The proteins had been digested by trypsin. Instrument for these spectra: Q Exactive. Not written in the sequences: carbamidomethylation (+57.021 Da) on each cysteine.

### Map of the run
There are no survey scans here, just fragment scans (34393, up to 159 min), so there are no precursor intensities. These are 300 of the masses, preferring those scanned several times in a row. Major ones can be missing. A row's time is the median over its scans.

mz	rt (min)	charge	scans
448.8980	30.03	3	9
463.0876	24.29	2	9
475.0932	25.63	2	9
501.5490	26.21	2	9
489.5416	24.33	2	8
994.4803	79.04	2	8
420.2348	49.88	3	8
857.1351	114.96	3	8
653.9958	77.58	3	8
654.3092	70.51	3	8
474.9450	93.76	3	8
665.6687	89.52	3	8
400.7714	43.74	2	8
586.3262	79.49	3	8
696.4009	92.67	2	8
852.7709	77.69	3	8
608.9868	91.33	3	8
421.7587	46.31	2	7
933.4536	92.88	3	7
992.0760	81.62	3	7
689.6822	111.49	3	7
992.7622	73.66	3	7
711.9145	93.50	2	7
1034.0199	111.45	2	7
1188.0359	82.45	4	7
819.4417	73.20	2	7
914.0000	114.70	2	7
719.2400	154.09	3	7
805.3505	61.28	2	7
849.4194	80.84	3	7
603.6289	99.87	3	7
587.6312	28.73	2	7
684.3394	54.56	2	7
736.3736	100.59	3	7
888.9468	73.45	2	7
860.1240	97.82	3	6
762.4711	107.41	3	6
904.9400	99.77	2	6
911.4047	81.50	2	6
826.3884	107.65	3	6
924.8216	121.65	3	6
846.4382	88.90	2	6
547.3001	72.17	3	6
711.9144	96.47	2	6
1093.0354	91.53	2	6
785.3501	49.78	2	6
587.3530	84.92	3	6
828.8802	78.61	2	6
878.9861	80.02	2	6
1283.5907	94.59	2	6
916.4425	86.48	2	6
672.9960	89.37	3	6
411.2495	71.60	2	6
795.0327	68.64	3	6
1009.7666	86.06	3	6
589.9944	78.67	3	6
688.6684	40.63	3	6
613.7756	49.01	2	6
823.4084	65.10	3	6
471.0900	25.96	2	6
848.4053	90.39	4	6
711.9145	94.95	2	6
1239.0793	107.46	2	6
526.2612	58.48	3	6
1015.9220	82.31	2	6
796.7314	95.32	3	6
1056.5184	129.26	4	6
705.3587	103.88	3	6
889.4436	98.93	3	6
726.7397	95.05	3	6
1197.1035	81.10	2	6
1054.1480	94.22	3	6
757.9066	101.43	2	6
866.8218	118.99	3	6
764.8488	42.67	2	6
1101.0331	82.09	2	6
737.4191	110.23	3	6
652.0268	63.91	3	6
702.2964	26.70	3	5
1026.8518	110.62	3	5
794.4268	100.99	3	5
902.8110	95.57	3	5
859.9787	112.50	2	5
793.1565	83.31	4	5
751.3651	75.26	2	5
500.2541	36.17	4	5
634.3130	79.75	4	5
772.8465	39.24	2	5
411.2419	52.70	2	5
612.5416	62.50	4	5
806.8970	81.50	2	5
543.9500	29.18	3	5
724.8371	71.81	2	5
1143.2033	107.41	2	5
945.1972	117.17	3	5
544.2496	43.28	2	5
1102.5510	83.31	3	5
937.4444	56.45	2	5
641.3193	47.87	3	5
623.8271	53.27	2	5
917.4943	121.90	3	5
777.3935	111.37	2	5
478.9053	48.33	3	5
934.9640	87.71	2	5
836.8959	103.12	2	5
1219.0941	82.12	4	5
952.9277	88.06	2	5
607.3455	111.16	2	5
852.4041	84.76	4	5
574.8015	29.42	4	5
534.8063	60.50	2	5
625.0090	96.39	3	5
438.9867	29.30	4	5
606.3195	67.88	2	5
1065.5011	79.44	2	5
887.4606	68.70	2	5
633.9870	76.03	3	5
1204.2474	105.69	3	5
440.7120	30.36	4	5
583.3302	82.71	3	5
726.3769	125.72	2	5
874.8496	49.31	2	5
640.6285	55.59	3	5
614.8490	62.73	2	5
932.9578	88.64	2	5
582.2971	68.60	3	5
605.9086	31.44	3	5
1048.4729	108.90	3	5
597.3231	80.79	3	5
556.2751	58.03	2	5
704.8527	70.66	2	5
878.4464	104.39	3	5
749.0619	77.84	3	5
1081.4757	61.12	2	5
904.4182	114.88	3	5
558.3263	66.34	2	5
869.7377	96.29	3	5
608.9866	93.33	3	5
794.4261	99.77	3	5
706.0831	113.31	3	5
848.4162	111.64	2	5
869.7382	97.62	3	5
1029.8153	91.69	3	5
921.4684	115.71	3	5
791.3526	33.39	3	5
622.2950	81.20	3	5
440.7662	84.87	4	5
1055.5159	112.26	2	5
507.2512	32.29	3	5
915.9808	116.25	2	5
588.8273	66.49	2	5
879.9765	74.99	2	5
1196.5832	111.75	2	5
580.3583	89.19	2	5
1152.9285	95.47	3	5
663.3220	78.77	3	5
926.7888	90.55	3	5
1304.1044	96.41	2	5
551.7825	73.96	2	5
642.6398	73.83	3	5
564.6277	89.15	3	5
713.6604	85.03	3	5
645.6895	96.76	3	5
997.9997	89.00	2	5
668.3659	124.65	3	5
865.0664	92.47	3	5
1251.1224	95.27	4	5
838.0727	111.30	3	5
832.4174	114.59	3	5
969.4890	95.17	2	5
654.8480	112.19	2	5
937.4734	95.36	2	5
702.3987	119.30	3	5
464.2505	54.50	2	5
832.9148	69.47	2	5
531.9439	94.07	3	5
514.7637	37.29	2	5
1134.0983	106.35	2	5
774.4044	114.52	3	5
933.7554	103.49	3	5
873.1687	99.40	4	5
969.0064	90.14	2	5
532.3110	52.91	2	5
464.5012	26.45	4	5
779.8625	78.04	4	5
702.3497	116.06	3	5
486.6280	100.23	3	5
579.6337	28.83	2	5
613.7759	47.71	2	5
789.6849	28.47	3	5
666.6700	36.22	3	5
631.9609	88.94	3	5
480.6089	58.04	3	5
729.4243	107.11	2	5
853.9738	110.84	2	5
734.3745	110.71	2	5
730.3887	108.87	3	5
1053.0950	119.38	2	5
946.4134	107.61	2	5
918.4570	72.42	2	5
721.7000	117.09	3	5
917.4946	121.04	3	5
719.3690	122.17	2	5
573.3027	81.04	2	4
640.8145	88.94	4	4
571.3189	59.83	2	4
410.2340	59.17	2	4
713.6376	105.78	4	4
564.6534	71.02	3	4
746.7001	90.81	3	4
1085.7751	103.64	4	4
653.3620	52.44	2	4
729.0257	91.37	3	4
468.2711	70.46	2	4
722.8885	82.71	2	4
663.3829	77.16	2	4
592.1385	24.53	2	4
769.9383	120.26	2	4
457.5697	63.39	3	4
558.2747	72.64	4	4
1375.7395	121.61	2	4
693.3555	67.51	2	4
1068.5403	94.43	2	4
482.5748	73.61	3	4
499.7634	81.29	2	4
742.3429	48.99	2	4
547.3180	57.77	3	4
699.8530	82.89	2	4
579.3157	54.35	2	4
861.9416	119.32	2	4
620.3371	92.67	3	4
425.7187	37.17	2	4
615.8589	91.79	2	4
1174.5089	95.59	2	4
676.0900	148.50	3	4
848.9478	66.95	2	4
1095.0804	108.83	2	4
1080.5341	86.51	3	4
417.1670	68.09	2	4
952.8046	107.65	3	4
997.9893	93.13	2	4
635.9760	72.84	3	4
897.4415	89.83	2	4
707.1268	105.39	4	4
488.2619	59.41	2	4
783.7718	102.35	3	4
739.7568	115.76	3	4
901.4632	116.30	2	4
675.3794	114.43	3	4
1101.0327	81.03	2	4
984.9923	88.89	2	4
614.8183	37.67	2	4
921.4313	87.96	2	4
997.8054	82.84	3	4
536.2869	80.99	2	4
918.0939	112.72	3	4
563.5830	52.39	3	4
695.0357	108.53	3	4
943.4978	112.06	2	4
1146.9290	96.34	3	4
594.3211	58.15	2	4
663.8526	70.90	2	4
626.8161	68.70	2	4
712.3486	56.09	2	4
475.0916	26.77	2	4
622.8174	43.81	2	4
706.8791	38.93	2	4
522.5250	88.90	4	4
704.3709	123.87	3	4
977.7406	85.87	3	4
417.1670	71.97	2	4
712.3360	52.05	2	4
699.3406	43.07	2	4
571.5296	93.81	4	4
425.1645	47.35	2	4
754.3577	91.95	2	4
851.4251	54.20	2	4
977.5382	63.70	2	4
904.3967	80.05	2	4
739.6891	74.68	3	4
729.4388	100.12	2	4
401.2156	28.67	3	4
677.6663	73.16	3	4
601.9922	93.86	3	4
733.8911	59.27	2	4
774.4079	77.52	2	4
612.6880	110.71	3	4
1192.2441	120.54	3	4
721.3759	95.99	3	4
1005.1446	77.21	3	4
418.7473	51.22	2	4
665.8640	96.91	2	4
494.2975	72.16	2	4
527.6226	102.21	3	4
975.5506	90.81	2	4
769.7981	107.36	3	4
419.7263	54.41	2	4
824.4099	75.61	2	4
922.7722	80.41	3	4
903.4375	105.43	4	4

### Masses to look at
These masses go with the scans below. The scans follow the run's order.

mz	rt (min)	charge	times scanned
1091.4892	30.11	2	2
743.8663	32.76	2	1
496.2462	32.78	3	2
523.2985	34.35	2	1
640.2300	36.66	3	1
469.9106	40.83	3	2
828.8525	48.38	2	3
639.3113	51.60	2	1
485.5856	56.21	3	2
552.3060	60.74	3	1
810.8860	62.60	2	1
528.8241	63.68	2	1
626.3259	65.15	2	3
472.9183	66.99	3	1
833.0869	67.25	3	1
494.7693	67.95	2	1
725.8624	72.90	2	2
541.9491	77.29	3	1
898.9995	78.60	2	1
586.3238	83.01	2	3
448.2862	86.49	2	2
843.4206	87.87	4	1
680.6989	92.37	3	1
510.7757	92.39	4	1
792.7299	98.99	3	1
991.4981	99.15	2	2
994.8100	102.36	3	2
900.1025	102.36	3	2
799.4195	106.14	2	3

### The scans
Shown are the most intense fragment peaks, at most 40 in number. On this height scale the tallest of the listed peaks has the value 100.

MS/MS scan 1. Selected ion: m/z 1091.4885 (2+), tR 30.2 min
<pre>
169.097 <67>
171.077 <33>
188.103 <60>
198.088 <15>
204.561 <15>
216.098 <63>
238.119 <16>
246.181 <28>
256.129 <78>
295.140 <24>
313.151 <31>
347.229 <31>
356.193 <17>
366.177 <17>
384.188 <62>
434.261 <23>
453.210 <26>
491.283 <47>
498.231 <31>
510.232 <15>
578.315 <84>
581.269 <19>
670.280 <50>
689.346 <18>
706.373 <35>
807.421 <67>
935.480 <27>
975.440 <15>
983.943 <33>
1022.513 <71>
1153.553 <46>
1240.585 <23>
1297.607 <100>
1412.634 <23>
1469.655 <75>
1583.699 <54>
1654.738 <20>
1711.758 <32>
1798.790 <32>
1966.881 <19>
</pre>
Ion assignments: no assignments
Proposed sequence: not identified

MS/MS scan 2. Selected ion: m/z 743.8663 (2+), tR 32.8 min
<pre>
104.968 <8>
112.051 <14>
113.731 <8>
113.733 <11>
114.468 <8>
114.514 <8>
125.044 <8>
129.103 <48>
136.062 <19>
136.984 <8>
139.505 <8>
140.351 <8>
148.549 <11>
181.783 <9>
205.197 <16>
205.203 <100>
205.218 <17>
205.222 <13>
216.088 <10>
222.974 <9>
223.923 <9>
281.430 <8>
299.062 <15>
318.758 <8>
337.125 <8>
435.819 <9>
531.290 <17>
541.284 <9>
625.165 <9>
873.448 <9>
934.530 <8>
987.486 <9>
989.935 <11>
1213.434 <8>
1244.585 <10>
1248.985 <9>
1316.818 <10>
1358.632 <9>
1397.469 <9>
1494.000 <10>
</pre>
Ion assignments:
531.290 → y4
873.448 → y7 +NLD
987.486 → y8 +N
1244.585 → y10 +QE
1358.632 → y11 +N
Proposed sequence: KNQENNLDEINR [0.90]

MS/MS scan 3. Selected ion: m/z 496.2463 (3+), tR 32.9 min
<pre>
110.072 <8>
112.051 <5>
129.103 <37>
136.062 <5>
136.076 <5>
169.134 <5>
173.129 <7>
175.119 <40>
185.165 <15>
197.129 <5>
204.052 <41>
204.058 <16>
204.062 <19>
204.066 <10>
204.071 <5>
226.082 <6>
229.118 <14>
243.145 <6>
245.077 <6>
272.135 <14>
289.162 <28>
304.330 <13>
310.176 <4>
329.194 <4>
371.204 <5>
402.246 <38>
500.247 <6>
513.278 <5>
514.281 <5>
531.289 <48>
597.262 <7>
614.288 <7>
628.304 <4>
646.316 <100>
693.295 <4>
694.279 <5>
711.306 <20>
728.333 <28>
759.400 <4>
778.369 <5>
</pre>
Ion assignments:
175.119 → y1 +R
289.162 → y2 +N
402.246 → y3 +I
531.289 → y4 +E
646.316 → y5 +D
759.400 → y6 +L
243.145 → b2 +KN
371.204 → b3 +Q
500.247 → b4 +E
614.288 → b5 +N
728.333 → b6 +N
272.135 → y2-NH3
513.278 → y4-H2O
628.304 → y5-H2O
597.262 → b5-NH3
711.306 → b6-NH3
229.118 → int(LD)
245.077 → int(DE)
Proposed sequence: KNQENNLDEINR [0.99]

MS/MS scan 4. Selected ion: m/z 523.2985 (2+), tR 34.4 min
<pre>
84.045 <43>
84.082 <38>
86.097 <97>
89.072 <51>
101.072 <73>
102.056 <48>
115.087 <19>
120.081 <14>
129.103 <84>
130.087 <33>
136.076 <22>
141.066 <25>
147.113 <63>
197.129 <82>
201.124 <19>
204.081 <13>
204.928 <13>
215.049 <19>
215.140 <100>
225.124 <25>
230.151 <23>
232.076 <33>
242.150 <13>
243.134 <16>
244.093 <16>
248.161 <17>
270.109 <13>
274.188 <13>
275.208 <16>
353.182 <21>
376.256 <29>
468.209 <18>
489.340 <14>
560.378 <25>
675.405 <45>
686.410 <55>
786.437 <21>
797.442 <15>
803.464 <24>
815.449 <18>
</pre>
Ion assignments:
147.113 → y1 +K
275.208 → y2 +K
376.256 → y3 +T
489.340 → y4 +L
560.378 → y5 +A
675.405 → y6 +D
803.464 → y7 +Q
243.134 → b2 +EL
129.103 → y1-H2O
130.087 → y1-NH3
786.437 → y7-NH3
225.124 → b2-H2O
353.182 → b3-H2O
468.209 → b4-H2O
102.056 → a1
215.140 → a2
230.151 → int(TK)
242.150 → int(LQ)
244.093 → int(QD)
84.045 → immonium E-H2O
84.082 → immonium K-NH3
86.097 → immonium L/I
101.072 → immonium Q
Proposed sequence: ELQDALTKK [0.99]

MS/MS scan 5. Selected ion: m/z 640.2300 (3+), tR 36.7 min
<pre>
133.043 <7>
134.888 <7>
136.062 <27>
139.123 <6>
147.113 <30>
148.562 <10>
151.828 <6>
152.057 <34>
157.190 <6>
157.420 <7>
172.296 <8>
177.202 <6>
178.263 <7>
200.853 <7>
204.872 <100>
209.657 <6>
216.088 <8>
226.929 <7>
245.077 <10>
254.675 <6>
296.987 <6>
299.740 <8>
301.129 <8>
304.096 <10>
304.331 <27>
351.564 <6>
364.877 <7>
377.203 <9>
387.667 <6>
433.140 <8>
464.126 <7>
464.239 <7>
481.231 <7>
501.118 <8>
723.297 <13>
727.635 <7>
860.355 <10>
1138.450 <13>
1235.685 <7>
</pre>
Ion assignments:
147.113 → y1 +K
377.203 → y3 +TE
723.297 → y6 +CGE
860.355 → y7 +H
1138.450 → y9 +DY
304.096 → b3 +MGD
433.140 → b4 +E
133.043 → immonium C(cam)
Proposed sequence: MGDECGMDYHCGETEK [0.90]

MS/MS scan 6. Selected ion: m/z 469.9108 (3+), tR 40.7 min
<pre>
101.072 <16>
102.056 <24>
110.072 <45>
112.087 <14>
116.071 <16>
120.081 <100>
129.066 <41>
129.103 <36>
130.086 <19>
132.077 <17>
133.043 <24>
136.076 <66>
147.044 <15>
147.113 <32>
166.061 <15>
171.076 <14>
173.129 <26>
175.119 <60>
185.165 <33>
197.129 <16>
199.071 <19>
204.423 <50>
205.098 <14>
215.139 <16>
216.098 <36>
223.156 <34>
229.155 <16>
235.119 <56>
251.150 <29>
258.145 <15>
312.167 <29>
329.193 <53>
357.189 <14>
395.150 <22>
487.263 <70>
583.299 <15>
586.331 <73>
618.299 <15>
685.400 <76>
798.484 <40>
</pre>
Ion assignments:
175.119 → y1 +R
329.193 → y3 +PG
487.263 → y5 +GT
586.331 → y6 +V
685.400 → y7 +V
798.484 → y8 +I
216.098 → b2 +TN
312.167 → y3-NH3
199.071 → b2-NH3
258.145 → int(VGT)
395.150 → int(CPH)
110.072 → immonium H
112.087 → immonium R-NH3
133.043 → immonium C(cam)
Proposed sequence: TNCPHIVVGTPGR [0.99]

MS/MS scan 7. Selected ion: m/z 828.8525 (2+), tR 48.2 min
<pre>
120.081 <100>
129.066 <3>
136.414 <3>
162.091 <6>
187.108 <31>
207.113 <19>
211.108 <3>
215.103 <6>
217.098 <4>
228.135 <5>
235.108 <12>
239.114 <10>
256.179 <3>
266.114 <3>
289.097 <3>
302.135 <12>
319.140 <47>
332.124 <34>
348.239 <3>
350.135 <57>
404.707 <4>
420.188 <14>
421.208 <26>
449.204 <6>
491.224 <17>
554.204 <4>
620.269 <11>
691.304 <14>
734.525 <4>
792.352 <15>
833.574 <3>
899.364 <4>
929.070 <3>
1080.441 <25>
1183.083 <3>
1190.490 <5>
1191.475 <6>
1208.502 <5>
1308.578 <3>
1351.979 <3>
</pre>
Ion assignments:
319.140 → y2 +HY
420.188 → y3 +T
491.224 → y4 +A
620.269 → y5 +E
691.304 → y6 +A
792.352 → y7 +T
1080.441 → y9 +CQ
1208.502 → y10 +Q
235.108 → b2 +FS
350.135 → b3 +D
449.204 → b4 +V
1190.490 → y10-H2O
1191.475 → y10-NH3
217.098 → b2-H2O
332.124 → b3-H2O
207.113 → a2
421.208 → a4
187.108 → int(DV-CO)
215.103 → int(DV)
228.135 → int(VQ)
239.114 → int(TH)
289.097 → int(QC)
302.135 → int(SDV)
120.081 → immonium F
Proposed sequence: FSDVQCQTAEATHY [0.99]

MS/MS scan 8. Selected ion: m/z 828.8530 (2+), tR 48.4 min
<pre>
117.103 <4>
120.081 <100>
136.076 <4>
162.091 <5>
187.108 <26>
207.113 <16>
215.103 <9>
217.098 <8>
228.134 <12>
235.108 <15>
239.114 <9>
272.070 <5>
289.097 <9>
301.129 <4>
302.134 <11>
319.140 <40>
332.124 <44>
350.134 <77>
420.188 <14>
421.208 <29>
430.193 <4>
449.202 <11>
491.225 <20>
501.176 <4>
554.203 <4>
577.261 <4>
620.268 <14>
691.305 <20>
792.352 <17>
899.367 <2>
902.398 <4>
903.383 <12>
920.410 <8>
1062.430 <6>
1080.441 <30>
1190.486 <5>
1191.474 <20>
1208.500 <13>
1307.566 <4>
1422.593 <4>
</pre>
The same precursor as scan 7 and at about the same time. The peaks in common include that scan's y2, y3, y4, y5, y6, y7, y9 and y10.
Ion assignments:
319.140 → y2 +HY
420.188 → y3 +T
491.225 → y4 +A
620.268 → y5 +E
691.305 → y6 +A
792.352 → y7 +T
920.410 → y8 +Q
1080.441 → y9 +C
1208.500 → y10 +Q
1307.566 → y11 +V
1422.593 → y12 +D
235.108 → b2 +FS
350.134 → b3 +D
449.202 → b4 +V
577.261 → b5 +Q
301.129 → y2-H2O
902.398 → y8-H2O
903.383 → y8-NH3
1062.430 → y9-H2O
1190.486 → y10-H2O
1191.474 → y10-NH3
217.098 → b2-H2O
332.124 → b3-H2O
207.113 → a2
421.208 → a4
187.108 → int(DV-CO)
215.103 → int(DV)
228.134 → int(VQ)
239.114 → int(TH)
289.097 → int(QC)
302.134 → int(SDV)
430.193 → int(SDVQ)
120.081 → immonium F
136.076 → immonium Y
Proposed sequence: FSDVQCQTAEATHY [0.99]

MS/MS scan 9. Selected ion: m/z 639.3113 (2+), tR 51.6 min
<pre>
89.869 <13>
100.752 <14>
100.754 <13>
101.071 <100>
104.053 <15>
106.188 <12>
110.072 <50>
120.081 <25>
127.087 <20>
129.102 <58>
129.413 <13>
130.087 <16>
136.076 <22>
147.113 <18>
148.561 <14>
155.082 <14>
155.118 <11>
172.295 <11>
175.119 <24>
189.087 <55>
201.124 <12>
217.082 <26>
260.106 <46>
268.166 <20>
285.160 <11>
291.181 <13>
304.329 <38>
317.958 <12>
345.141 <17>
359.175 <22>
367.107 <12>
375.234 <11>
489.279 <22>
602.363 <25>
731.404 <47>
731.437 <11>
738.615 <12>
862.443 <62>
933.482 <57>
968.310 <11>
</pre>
Ion assignments:
175.119 → y1 +R
375.234 → y3 +SL
489.279 → y4 +N
602.363 → y5 +I
731.404 → y6 +E
862.443 → y7 +M
933.482 → y8 +A
217.082 → b2 +SE
345.141 → b3 +Q
189.087 → a2
101.071 → immonium Q
104.053 → immonium M
Proposed sequence: SEQAMEINSLR [0.99]

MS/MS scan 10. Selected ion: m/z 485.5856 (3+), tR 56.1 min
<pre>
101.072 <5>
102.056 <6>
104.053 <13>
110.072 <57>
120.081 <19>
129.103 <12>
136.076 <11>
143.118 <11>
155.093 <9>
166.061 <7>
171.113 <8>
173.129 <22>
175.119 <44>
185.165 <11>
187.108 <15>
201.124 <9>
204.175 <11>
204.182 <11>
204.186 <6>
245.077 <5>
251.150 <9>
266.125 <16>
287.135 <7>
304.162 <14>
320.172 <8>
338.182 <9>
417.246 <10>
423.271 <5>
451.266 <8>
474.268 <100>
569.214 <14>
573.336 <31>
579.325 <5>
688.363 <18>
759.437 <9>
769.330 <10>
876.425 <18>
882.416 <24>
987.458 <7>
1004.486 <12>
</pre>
Ion assignments:
175.119 → y1 +R
304.162 → y2 +E
417.246 → y3 +L
474.268 → y4 +G
573.336 → y5 +V
688.363 → y6 +D
876.425 → y8 +GM
1004.486 → y9 +Q
201.124 → b2 +LS
451.266 → b4 +IH
579.325 → b5 +Q
882.416 → b8 +GMD
287.135 → y2-NH3
987.458 → y9-NH3
173.129 → a2
423.271 → a4
143.118 → int(GL-CO)
171.113 → int(GL)
251.150 → int(IH)
266.125 → int(HQ)
320.172 → int(SIH-H2O)
338.182 → int(SIH)
101.072 → immonium Q
102.056 → immonium E
104.053 → immonium M
110.072 → immonium H
Proposed sequence: LSIHQGMDVGLER [0.98]

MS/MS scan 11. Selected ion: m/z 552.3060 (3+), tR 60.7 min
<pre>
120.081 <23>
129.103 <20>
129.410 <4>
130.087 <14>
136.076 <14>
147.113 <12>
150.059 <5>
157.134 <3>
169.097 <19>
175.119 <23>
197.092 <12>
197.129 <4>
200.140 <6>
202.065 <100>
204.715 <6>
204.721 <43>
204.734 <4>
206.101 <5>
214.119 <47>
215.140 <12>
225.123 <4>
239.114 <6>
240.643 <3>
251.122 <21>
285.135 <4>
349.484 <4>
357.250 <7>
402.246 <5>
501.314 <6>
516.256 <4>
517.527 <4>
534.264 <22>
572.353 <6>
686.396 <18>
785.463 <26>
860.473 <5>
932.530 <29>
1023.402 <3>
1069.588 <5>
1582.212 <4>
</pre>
Ion assignments:
175.119 → y1 +R
402.246 → y3 +VQ
501.314 → y4 +V
572.353 → y5 +A
686.396 → y6 +N
785.463 → y7 +V
932.530 → y8 +F
1069.588 → y9 +H
214.119 → b2 +VN
197.092 → b2-NH3
120.081 → immonium F
Proposed sequence: VNIGTTHFVNAVVQR [0.99]

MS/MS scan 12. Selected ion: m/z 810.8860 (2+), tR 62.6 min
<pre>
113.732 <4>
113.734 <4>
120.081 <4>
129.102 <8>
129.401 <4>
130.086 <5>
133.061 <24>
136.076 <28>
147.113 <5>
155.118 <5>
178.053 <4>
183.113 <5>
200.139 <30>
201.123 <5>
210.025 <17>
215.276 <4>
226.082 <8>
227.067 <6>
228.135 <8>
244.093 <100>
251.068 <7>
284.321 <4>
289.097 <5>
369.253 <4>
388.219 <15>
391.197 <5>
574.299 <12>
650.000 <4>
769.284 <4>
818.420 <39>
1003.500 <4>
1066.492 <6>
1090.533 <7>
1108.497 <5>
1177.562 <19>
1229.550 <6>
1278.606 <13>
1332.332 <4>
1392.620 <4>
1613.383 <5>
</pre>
Ion assignments:
147.113 → y1 +K
388.219 → y4 +SGP
574.299 → y5 +W
818.420 → y7 +PF
1003.500 → y9 +GQ
1090.533 → y10 +S
1177.562 → y11 +S
1278.606 → y12 +T
244.093 → b2 +DQ
129.102 → y1-H2O
130.086 → y1-NH3
226.082 → b2-H2O
227.067 → b2-NH3
183.113 → int(VT-H2O)
200.139 → int(QV-CO)
201.123 → int(VT)
228.135 → int(QV)
120.081 → immonium F
Proposed sequence: DQVTSSGQPFWSGPK [0.99]

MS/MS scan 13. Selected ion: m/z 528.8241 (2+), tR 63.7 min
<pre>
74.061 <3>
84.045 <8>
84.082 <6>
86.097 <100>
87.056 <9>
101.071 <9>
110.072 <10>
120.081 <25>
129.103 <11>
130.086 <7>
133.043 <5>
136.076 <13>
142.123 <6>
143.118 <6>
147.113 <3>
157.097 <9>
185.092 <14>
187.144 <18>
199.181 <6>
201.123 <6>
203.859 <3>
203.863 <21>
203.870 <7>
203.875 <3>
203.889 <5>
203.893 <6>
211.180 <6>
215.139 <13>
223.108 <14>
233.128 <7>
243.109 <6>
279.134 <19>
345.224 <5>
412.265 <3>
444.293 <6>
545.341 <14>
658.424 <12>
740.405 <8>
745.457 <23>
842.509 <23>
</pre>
Ion assignments:
345.224 → y3 +LGR
444.293 → y4 +V
545.341 → y5 +T
658.424 → y6 +I
745.457 → y7 +S
842.509 → y8 +P
215.139 → b2 +LT
187.144 → a2
157.097 → int(PS-CO)
185.092 → int(PS)
201.123 → int(SI)
74.061 → immonium T
86.097 → immonium L/I
Proposed sequence: LTPSITVLGR [0.99]

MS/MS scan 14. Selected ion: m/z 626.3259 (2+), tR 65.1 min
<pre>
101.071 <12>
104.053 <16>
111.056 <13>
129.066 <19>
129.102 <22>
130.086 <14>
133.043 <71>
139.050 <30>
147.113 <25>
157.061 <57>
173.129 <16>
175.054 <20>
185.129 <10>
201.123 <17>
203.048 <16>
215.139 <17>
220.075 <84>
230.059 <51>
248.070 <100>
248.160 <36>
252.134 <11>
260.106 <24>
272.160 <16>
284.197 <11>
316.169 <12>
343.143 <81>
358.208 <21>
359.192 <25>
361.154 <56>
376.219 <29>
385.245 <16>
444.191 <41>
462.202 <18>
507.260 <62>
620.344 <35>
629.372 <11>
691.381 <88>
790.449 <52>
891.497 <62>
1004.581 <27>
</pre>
Ion assignments:
147.113 → y1 +K
248.160 → y2 +T
376.219 → y3 +Q
507.260 → y4 +M
620.344 → y5 +L
691.381 → y6 +A
790.449 → y7 +V
891.497 → y8 +T
1004.581 → y9 +L
248.070 → b2 +CS
361.154 → b3 +L
462.202 → b4 +T
129.102 → y1-H2O
130.086 → y1-NH3
358.208 → y3-H2O
359.192 → y3-NH3
230.059 → b2-H2O
343.143 → b3-H2O
444.191 → b4-H2O
133.043 → a1
220.075 → a2
173.129 → int(SL-CO)
185.129 → int(AL)
201.123 → int(SL)
215.139 → int(LT)
260.106 → int(MQ)
272.160 → int(TVA)
284.197 → int(VAL)
316.169 → int(ALM)
385.245 → int(LTVA)
101.071 → immonium Q
104.053 → immonium M
Proposed sequence: CSLTVALMQTK [0.99]

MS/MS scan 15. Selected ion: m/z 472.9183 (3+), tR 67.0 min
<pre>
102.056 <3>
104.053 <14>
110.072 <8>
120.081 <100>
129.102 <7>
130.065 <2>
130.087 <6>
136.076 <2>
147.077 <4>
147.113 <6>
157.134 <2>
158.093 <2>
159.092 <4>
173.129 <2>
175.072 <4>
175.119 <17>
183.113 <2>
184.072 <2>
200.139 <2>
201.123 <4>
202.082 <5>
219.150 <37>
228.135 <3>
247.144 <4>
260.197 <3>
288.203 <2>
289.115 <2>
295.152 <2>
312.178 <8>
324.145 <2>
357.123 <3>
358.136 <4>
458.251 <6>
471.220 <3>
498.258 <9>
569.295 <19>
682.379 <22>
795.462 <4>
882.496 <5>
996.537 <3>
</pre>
Ion assignments:
175.119 → y1 +R
312.178 → y2 +H
498.258 → y3 +W
569.295 → y4 +A
682.379 → y5 +L
795.462 → y6 +L
882.496 → y7 +S
996.537 → y8 +N
247.144 → b2 +FV
158.093 → y1-NH3
295.152 → y2-NH3
219.150 → a2
147.077 → int(SS-CO)
173.129 → int(SL-CO)
175.072 → int(SS)
183.113 → int(SL-H2O)
184.072 → int(SN-H2O)
201.123 → int(SL)
202.082 → int(SN)
289.115 → int(SSN)
324.145 → int(WH)
110.072 → immonium H
120.081 → immonium F
159.092 → immonium W
Proposed sequence: FVSSNSLLAWHR [0.99]

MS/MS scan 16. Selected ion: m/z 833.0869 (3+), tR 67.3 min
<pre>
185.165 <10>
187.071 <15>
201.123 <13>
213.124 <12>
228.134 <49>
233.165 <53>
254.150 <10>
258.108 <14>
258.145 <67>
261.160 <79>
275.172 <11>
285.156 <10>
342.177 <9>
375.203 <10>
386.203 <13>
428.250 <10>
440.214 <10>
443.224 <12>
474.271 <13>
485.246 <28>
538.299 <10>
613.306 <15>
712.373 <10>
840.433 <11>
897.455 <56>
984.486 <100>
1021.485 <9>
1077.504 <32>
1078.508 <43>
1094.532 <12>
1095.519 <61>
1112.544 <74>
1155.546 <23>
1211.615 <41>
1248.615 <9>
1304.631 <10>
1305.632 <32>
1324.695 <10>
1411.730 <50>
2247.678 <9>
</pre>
Ion assignments:
485.246 → y4
613.306 → y5 +Q
712.373 → y6 +V
840.433 → y8 +GA
897.455 → y9 +G
984.486 → y10 +S
1112.544 → y11 +Q
1211.615 → y12 +V
1324.695 → y13 +L
1411.730 → y14 +S
258.145 → b3 +TGV
386.203 → b4 +Q
443.224 → b5 +G
1094.532 → y11-H2O
1095.519 → y11-NH3
538.299 → b6-H2O
1155.546 → b12-H2O
187.071 → int(GE)
201.123 → int(IS)
228.134 → int(VQ)
258.108 → int(GEA)
285.156 → int(GVQ)
342.177 → int(GVQG)
428.250 → int(SLVQ)
Proposed sequence: TGVQGLGEACISLVQSGGAVQSNHK [0.99]

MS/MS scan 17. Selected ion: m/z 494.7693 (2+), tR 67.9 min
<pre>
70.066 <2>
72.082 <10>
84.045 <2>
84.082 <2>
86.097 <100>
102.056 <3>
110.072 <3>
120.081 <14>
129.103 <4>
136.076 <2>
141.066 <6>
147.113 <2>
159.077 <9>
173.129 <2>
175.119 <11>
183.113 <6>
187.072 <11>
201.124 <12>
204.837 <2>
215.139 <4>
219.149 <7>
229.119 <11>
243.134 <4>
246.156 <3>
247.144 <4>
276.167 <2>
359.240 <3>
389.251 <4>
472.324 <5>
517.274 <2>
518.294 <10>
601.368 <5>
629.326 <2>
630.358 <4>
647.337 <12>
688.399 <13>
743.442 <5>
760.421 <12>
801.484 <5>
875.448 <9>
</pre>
Ion assignments:
175.119 → y1 +R
276.167 → y2 +T
389.251 → y3 +L
518.294 → y4 +E
647.337 → y5 +E
760.421 → y6 +L
875.448 → y7 +D
229.119 → b2 +LD
629.326 → y5-H2O
201.124 → a2
215.139 → int(LT)
243.134 → int(LE)
84.045 → immonium E-H2O
86.097 → immonium L/I
102.056 → immonium E
Proposed sequence: LDLEELTR [0.99]

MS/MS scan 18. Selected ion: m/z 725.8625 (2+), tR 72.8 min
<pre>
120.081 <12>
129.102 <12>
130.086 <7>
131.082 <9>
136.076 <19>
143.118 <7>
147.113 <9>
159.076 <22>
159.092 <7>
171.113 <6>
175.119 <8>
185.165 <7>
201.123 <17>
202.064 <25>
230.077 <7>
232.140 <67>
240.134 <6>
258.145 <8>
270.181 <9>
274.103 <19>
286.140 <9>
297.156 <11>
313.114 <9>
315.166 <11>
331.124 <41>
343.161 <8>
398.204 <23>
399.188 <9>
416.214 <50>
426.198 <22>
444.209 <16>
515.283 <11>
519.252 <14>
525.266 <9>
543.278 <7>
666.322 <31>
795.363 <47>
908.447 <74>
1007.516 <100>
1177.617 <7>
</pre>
Ion assignments:
175.119 → y1 +R
232.140 → y2 +G
519.252 → y5 +TAD
666.322 → y6 +F
795.363 → y7 +E
908.447 → y8 +I
1007.516 → y9 +V
1177.617 → y11 +GI
159.076 → b2 +TG
274.103 → b3 +D
331.124 → b4 +G
444.209 → b5 +I
543.278 → b6 +V
313.114 → b4-H2O
426.198 → b5-H2O
525.266 → b6-H2O
131.082 → a2
416.214 → a5
515.283 → a6
143.118 → int(GI-CO)
171.113 → int(GI)
230.077 → int(GDG)
270.181 → int(GIV)
286.140 → int(DGI)
343.161 → int(GDGI)
120.081 → immonium F
Proposed sequence: TGDGIVIEFTADGR [0.99]

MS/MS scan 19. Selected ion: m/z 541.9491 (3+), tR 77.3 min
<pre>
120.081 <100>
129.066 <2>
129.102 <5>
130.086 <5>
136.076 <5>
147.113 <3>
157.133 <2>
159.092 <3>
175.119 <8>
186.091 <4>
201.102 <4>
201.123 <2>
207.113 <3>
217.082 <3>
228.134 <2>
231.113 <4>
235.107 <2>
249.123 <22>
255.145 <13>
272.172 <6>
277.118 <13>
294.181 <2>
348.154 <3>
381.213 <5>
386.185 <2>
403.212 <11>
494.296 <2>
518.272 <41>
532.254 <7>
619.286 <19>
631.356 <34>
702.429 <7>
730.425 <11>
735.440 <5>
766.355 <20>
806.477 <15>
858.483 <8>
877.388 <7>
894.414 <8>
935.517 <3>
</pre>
Ion assignments:
175.119 → y1 +R
272.172 → y2 +P
403.212 → y3 +M
532.254 → y4 +E
619.286 → y5 +S
766.355 → y6 +F
894.414 → y7 +Q
518.272 → b4
631.356 → b5 +I
730.425 → b6 +V
858.483 → b7 +Q
255.145 → y2-NH3
386.185 → y3-NH3
877.388 → y7-NH3
702.429 → a6
207.113 → int(FS-CO)
217.082 → int(SE)
228.134 → int(VQ)
235.107 → int(FS)
120.081 → immonium F
Proposed sequence: RFVDIVQFSEMPR [0.99]

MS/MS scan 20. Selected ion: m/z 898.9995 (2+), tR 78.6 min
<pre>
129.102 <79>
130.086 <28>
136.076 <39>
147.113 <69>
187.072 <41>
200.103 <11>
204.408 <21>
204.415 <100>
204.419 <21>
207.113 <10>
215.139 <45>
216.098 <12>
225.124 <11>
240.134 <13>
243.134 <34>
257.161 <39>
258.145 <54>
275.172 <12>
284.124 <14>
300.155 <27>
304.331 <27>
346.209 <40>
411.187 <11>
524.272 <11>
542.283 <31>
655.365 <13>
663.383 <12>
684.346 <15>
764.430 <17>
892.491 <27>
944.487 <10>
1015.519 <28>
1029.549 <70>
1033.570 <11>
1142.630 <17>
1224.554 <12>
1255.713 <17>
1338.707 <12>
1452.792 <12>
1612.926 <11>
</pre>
Ion assignments:
147.113 → y1 +K
275.172 → y2 +Q
346.209 → y3 +A
663.383 → y6 +GFL
764.430 → y7 +T
892.491 → y8 +Q
1029.549 → y9 +H
1142.630 → y10 +I
1255.713 → y11 +L
243.134 → b2 +EL
542.283 → b5 +EGL
655.365 → b6 +L
1033.570 → b9 +IHQ
1338.707 → b12 +TGF
129.102 → y1-H2O
130.086 → y1-NH3
257.161 → y2-H2O
258.145 → y2-NH3
225.124 → b2-H2O
411.187 → b4-H2O
524.272 → b5-H2O
215.139 → a2
187.072 → int(EG)
200.103 → int(AQ)
300.155 → int(LEG)
Proposed sequence: ELEGLLIHQTGFLAQK [0.99]

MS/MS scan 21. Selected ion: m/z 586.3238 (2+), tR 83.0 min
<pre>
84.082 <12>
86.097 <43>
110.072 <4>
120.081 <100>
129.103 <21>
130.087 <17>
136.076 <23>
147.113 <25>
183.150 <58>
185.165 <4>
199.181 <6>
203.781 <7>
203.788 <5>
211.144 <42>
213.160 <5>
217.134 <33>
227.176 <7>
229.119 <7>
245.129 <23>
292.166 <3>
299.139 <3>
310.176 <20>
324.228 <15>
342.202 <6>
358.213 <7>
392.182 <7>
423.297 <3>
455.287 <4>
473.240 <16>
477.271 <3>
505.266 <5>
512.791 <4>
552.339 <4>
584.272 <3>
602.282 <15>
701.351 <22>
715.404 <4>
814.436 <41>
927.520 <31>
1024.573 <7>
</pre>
Ion assignments:
147.113 → y1 +K
310.176 → y2 +Y
473.240 → y3 +Y
602.282 → y4 +E
701.351 → y5 +V
814.436 → y6 +L
927.520 → y7 +L
1024.573 → y8 +P
512.791 → y8++
245.129 → b2 +FP
358.213 → b3 +L
129.103 → y1-H2O
130.087 → y1-NH3
292.166 → y2-H2O
584.272 → y4-H2O
217.134 → a2
183.150 → int(PL-CO)
185.165 → int(LV-CO)
199.181 → int(LL-CO)
211.144 → int(PL)
213.160 → int(LV)
227.176 → int(LL)
229.119 → int(VE)
324.228 → int(PLL)
342.202 → int(LVE)
392.182 → int(VEY)
423.297 → int(PLLV)
455.287 → int(LLVE)
505.266 → int(LVEY)
552.339 → int(PLLVE)
715.404 → int(PLLVEY)
84.082 → immonium K-NH3
86.097 → immonium L/I
120.081 → immonium F
136.076 → immonium Y
Proposed sequence: FPLLVEYYK [0.99]

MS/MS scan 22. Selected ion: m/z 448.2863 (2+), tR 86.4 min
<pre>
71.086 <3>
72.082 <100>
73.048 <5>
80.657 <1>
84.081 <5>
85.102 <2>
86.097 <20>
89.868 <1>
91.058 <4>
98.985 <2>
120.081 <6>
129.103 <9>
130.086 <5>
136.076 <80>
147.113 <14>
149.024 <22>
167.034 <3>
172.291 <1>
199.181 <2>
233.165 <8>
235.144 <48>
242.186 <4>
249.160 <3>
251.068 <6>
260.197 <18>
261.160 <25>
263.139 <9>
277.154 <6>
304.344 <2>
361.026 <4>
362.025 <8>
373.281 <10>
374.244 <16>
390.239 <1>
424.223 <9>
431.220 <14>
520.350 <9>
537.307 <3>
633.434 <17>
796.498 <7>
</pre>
Ion assignments:
147.113 → y1 +K
260.197 → y2 +L
373.281 → y3 +L
520.350 → y4 +F
633.434 → y5 +L
796.498 → y6 +Y
263.139 → b2 +VY
129.103 → y1-H2O
130.086 → y1-NH3
242.186 → y2-H2O
390.239 → y6-NH3++
235.144 → a2
233.165 → int(LF-CO)
249.160 → int(YL-CO)
261.160 → int(LF)
277.154 → int(YL)
374.244 → int(LFL)
424.223 → int(YLF)
537.307 → int(YLFL)
72.082 → immonium V
84.081 → immonium K-NH3
86.097 → immonium L/I
120.081 → immonium F
136.076 → immonium Y
Proposed sequence: VYLFLLK [0.99]

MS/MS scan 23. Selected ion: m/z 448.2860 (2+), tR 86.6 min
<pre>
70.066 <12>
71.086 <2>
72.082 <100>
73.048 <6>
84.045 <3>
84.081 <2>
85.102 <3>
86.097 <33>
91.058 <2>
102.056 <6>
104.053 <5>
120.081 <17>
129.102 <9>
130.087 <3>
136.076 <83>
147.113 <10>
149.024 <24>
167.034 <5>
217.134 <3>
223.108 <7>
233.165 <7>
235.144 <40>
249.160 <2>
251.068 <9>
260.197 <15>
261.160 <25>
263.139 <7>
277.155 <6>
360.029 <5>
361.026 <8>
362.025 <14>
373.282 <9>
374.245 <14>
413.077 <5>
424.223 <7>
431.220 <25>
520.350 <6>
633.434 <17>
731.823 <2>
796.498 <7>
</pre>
Same precursor as scan 22 and at about the same time. The peaks in common include scan 22's b2, y1, y2, y3, y4, y5 and y6.
Ion assignments:
147.113 → y1 +K
260.197 → y2 +L
373.282 → y3 +L
520.350 → y4 +F
633.434 → y5 +L
796.498 → y6 +Y
263.139 → b2 +VY
129.102 → y1-H2O
130.087 → y1-NH3
235.144 → a2
233.165 → int(LF-CO)
249.160 → int(YL-CO)
261.160 → int(LF)
277.155 → int(YL)
374.245 → int(LFL)
424.223 → int(YLF)
72.082 → immonium V
84.081 → immonium K-NH3
86.097 → immonium L/I
120.081 → immonium F
136.076 → immonium Y
Proposed sequence: VYLFLLK [0.99]

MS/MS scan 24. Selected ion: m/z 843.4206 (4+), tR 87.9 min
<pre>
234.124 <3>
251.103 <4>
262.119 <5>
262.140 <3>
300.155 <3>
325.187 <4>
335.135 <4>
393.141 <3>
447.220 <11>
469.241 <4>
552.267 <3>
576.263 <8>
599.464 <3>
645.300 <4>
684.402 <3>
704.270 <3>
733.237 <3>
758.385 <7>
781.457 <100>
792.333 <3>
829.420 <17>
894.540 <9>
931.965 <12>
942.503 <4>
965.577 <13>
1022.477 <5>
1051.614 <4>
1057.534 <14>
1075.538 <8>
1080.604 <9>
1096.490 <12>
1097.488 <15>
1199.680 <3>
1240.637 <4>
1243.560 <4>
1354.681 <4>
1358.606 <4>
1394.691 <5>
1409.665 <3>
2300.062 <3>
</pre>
Ion assignments:
262.140 → y2 +DK
447.220 → y5 +GGA
576.263 → y6 +E
1022.477 → y10
1394.691 → y13 +PFK
931.965 → y18++
1354.681 → y26++
1075.538 → b10
1409.665 → b13 +YNG
645.300 → b6-H2O
758.385 → b7-H2O
829.420 → b8-H2O
942.503 → b9-H2O
1057.534 → b10-H2O
300.155 → int(ALD)
325.187 → int(PLN)
335.135 → int(YNG)
393.141 → int(DYN)
469.241 → int(PLNGS)
Proposed sequence: EPGLHELALDYNGVPLNGSPFKFEAVEGGADK [0.90]

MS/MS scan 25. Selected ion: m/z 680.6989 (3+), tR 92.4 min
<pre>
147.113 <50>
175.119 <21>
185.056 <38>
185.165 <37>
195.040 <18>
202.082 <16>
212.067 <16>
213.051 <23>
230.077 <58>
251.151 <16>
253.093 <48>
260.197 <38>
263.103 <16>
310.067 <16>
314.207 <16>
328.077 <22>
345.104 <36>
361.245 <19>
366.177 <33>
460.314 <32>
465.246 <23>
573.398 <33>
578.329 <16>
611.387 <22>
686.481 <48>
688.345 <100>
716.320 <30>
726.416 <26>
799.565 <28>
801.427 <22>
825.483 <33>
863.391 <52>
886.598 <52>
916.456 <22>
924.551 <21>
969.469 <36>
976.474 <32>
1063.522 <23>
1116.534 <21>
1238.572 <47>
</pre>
Ion assignments:
147.113 → y1 +K
260.197 → y2 +I
361.245 → y3 +T
611.387 → y5 +HL
726.416 → y6 +D
825.483 → y7 +V
924.551 → y8 +V
465.246 → b4
578.329 → b5 +I
969.469 → b8 +FDE
1116.534 → b9 +F
185.165 → a2
366.177 → int(IDH)
Proposed sequence: VIDHIFDEFVVDHLTIK [0.99]

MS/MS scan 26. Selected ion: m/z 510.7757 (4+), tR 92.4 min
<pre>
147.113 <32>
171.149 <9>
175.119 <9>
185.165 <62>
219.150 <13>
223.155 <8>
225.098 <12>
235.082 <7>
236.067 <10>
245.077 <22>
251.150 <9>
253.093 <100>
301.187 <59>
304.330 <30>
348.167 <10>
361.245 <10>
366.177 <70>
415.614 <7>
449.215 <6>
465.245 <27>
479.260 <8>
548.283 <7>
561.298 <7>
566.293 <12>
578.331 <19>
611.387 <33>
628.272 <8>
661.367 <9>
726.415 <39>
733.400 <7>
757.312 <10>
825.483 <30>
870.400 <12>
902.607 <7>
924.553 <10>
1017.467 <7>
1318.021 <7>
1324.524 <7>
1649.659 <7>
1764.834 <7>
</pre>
Same neutral mass as scan 25, in a different charge state and at about the same time. Recurring here: that scan's b4, b5, y1, y3, y5, y6, y7 and y8.
Ion assignments:
147.113 → y1 +K
361.245 → y3 +TI
611.387 → y5 +HL
726.415 → y6 +D
825.483 → y7 +V
924.553 → y8 +V
465.245 → b4
578.331 → b5 +I
185.165 → a2
366.177 → int(IDH)
479.260 → int(IDHI)
Proposed sequence: VIDHIFDEFVVDHLTIK [0.99]

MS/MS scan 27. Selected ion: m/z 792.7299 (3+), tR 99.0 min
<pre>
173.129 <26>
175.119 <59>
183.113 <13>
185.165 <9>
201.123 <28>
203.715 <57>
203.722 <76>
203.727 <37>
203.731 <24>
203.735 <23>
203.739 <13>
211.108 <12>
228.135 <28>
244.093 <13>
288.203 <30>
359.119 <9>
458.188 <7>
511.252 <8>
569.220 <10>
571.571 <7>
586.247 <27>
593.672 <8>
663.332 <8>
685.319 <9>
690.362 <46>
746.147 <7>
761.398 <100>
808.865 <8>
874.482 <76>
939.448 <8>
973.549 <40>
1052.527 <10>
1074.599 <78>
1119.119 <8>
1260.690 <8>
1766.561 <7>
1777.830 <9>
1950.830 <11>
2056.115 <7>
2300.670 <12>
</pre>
Ion assignments:
175.119 → y1 +R
288.203 → y2 +L
690.362 → y5 +CEL
761.398 → y6 +A
874.482 → y7 +L
973.549 → y8 +V
1074.599 → y9 +T
1260.690 → y11 +SV
228.135 → b2 +VQ
586.247 → b5 +DNE
685.319 → b6 +V
211.108 → b2-NH3
569.220 → b5-NH3
173.129 → int(VT-CO)
183.113 → int(VT-H2O)
201.123 → int(VT)
244.093 → int(QD)
359.119 → int(DNE)
458.188 → int(DNEV)
Proposed sequence: VQDNEVGDGTTSVTVLACELLR [0.99]

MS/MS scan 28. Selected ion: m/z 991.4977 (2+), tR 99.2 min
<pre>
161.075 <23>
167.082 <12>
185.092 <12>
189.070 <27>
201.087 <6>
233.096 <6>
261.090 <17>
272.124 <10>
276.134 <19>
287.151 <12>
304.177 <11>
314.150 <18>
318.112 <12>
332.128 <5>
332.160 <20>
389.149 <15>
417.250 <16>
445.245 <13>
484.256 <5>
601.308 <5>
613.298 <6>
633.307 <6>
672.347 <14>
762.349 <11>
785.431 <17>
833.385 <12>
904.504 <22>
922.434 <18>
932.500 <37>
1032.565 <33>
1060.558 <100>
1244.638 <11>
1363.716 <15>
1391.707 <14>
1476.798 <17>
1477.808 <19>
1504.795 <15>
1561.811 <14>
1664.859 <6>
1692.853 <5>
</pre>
Ion assignments:
922.434 → y9
304.177 → b2 +FR
601.308 → b5 +APE
672.347 → b6 +A
785.431 → b7 +L
932.500 → b8 +F
1060.558 → b9 +Q
1244.638 → b11 +PS
1391.707 → b12 +F
1504.795 → b13 +L
1561.811 → b14 +G
1692.853 → b15 +M
272.124 → y3-H2O
287.151 → b2-NH3
904.504 → a8
1032.565 → a9
1363.716 → a12
1476.798 → a13
1664.859 → a15
161.075 → int(GM-CO)
167.082 → int(PS-H2O)
185.092 → int(PS)
189.070 → int(GM)
201.087 → int(EA)
233.096 → int(ME-CO)
261.090 → int(ME)
276.134 → int(FQ)
314.150 → int(PSF-H2O)
318.112 → int(GME)
332.128 → int(MEA)
332.160 → int(PSF)
389.149 → int(GMEA)
445.245 → int(PSFL)
633.307 → int(PSFLGM)
1477.808 → a13 13C
Proposed sequence: FRAPEALFQPSFLGMEAA [0.99]

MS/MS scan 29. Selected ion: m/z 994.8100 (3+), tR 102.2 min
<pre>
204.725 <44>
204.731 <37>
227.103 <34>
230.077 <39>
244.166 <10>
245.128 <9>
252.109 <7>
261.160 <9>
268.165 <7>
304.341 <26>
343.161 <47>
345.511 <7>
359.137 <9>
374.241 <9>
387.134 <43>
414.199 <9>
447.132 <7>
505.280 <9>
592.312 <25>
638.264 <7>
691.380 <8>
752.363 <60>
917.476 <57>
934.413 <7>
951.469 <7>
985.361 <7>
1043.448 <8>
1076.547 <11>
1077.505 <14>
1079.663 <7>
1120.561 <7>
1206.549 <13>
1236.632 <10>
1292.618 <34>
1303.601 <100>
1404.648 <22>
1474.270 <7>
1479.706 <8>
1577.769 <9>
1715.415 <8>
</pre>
Ion assignments:
374.241 → y3 +LNK
505.280 → y4 +M
592.312 → y5 +S
691.380 → y6 +V
917.476 → y8 +PE
1077.505 → y9 +C
1206.549 → y10 +E
1303.601 → y11 +P
1404.648 → y12 +T
752.363 → y13++ +V
230.077 → b2 +ND
343.161 → b3 +I
414.199 → b4 +A
1076.547 → b10
1292.618 → b12 +SE
1577.769 → b14 +WV
227.103 → int(PE)
252.109 → int(NH)
387.134 → int(PEC)
Proposed sequence: NDIANALNHLSEWVTPECPEVSMLNK picked at isotope +1 [0.99]

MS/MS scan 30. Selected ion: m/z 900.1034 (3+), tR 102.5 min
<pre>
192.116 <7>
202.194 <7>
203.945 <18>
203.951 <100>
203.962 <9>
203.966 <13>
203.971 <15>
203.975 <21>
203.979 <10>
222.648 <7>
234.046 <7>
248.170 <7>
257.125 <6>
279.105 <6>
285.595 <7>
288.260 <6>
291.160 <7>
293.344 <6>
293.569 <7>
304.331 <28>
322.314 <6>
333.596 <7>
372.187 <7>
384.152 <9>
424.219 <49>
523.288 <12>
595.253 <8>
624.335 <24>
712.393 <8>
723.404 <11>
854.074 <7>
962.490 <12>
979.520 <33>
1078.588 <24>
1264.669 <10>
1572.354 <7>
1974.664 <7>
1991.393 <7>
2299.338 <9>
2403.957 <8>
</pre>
Ion assignments:
424.219 → y4
523.288 → y5 +V
624.335 → y6 +T
723.404 → y7 +V
979.520 → y9 +QQ
1078.588 → y10 +V
1264.669 → y11 +W
595.253 → b6
962.490 → y9-NH3
384.152 → int(PNGD)
Proposed sequence: ASTGMFPNGDTINQWVQQVTVGGYK [0.90]

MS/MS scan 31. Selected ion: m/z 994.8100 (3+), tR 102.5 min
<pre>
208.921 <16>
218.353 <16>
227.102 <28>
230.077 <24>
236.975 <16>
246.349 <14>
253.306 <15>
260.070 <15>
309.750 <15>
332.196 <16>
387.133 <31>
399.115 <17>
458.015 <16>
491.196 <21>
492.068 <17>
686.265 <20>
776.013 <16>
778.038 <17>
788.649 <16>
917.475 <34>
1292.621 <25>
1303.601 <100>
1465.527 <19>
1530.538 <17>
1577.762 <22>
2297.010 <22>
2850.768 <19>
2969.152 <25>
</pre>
Ion assignments:
917.475 → y8
1303.601 → y11 +PEC
230.077 → b2 +ND
1292.621 → b12
1577.762 → b14 +WV
387.133 → int(PEC)
Proposed sequence: NDIANALNHLSEWVTPECPEVSMLNK picked at isotope +1 [0.60]

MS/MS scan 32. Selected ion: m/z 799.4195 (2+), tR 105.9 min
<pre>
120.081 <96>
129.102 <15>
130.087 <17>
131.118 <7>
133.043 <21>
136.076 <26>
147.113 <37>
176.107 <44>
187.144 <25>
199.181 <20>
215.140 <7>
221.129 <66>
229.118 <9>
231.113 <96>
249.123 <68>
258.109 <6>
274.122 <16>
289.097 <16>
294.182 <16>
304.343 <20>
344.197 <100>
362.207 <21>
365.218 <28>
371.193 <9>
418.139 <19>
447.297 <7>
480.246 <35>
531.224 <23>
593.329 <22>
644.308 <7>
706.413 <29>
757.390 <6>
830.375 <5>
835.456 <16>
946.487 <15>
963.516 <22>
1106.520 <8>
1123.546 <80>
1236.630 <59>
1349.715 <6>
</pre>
Ion assignments:
147.113 → y1 +K
294.182 → y2 +F
365.218 → y3 +A
480.246 → y4 +D
593.329 → y5 +L
706.413 → y6 +L
835.456 → y7 +E
963.516 → y8 +Q
1123.546 → y9 +C
1236.630 → y10 +L
1349.715 → y11 +I
249.123 → b2 +FT
362.207 → b3 +I
129.102 → y1-H2O
130.087 → y1-NH3
946.487 → y8-NH3
1106.520 → y9-NH3
231.113 → b2-H2O
344.197 → b3-H2O
221.129 → a2
187.144 → int(TI-CO)
215.140 → int(TI)
229.118 → int(LD)
258.109 → int(QE)
274.122 → int(LC)
289.097 → int(CQ)
371.193 → int(QEL)
418.139 → int(CQE)
531.224 → int(LCQE)
120.081 → immonium F
133.043 → immonium C(cam)
Proposed sequence: FTILCQELLDAFK [0.99]

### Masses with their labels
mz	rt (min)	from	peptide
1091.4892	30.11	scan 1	unlabelled
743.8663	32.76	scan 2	KNQENNLDEINR
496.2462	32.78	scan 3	KNQENNLDEINR
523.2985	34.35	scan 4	ELQDALTKK
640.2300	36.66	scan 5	MGDECGMDYHCGETEK
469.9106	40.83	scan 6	TNCPHIVVGTPGR
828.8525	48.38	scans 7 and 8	FSDVQCQTAEATHY
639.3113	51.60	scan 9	SEQAMEINSLR
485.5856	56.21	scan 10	LSIHQGMDVGLER
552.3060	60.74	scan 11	VNIGTTHFVNAVVQR
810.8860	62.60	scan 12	DQVTSSGQPFWSGPK
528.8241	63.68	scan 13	LTPSITVLGR
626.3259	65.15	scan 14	CSLTVALMQTK
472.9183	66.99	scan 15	FVSSNSLLAWHR
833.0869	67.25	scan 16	TGVQGLGEACISLVQSGGAVQSNHK
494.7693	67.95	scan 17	LDLEELTR
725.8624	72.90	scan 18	TGDGIVIEFTADGR
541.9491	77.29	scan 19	RFVDIVQFSEMPR
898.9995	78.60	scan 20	ELEGLLIHQTGFLAQK
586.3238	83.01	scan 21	FPLLVEYYK
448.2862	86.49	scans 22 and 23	VYLFLLK
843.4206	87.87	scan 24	EPGLHELALDYNGVPLNGSPFKFEAVEGGADK
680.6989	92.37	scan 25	VIDHIFDEFVVDHLTIK
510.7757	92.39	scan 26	VIDHIFDEFVVDHLTIK
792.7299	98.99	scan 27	VQDNEVGDGTTSVTVLACELLR
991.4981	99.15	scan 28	FRAPEALFQPSFLGMEAA
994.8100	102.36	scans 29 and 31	NDIANALNHLSEWVTPECPEVSMLNK picked at isotope +1
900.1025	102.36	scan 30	ASTGMFPNGDTINQWVQQVTVGGYK
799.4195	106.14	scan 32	FTILCQELLDAFK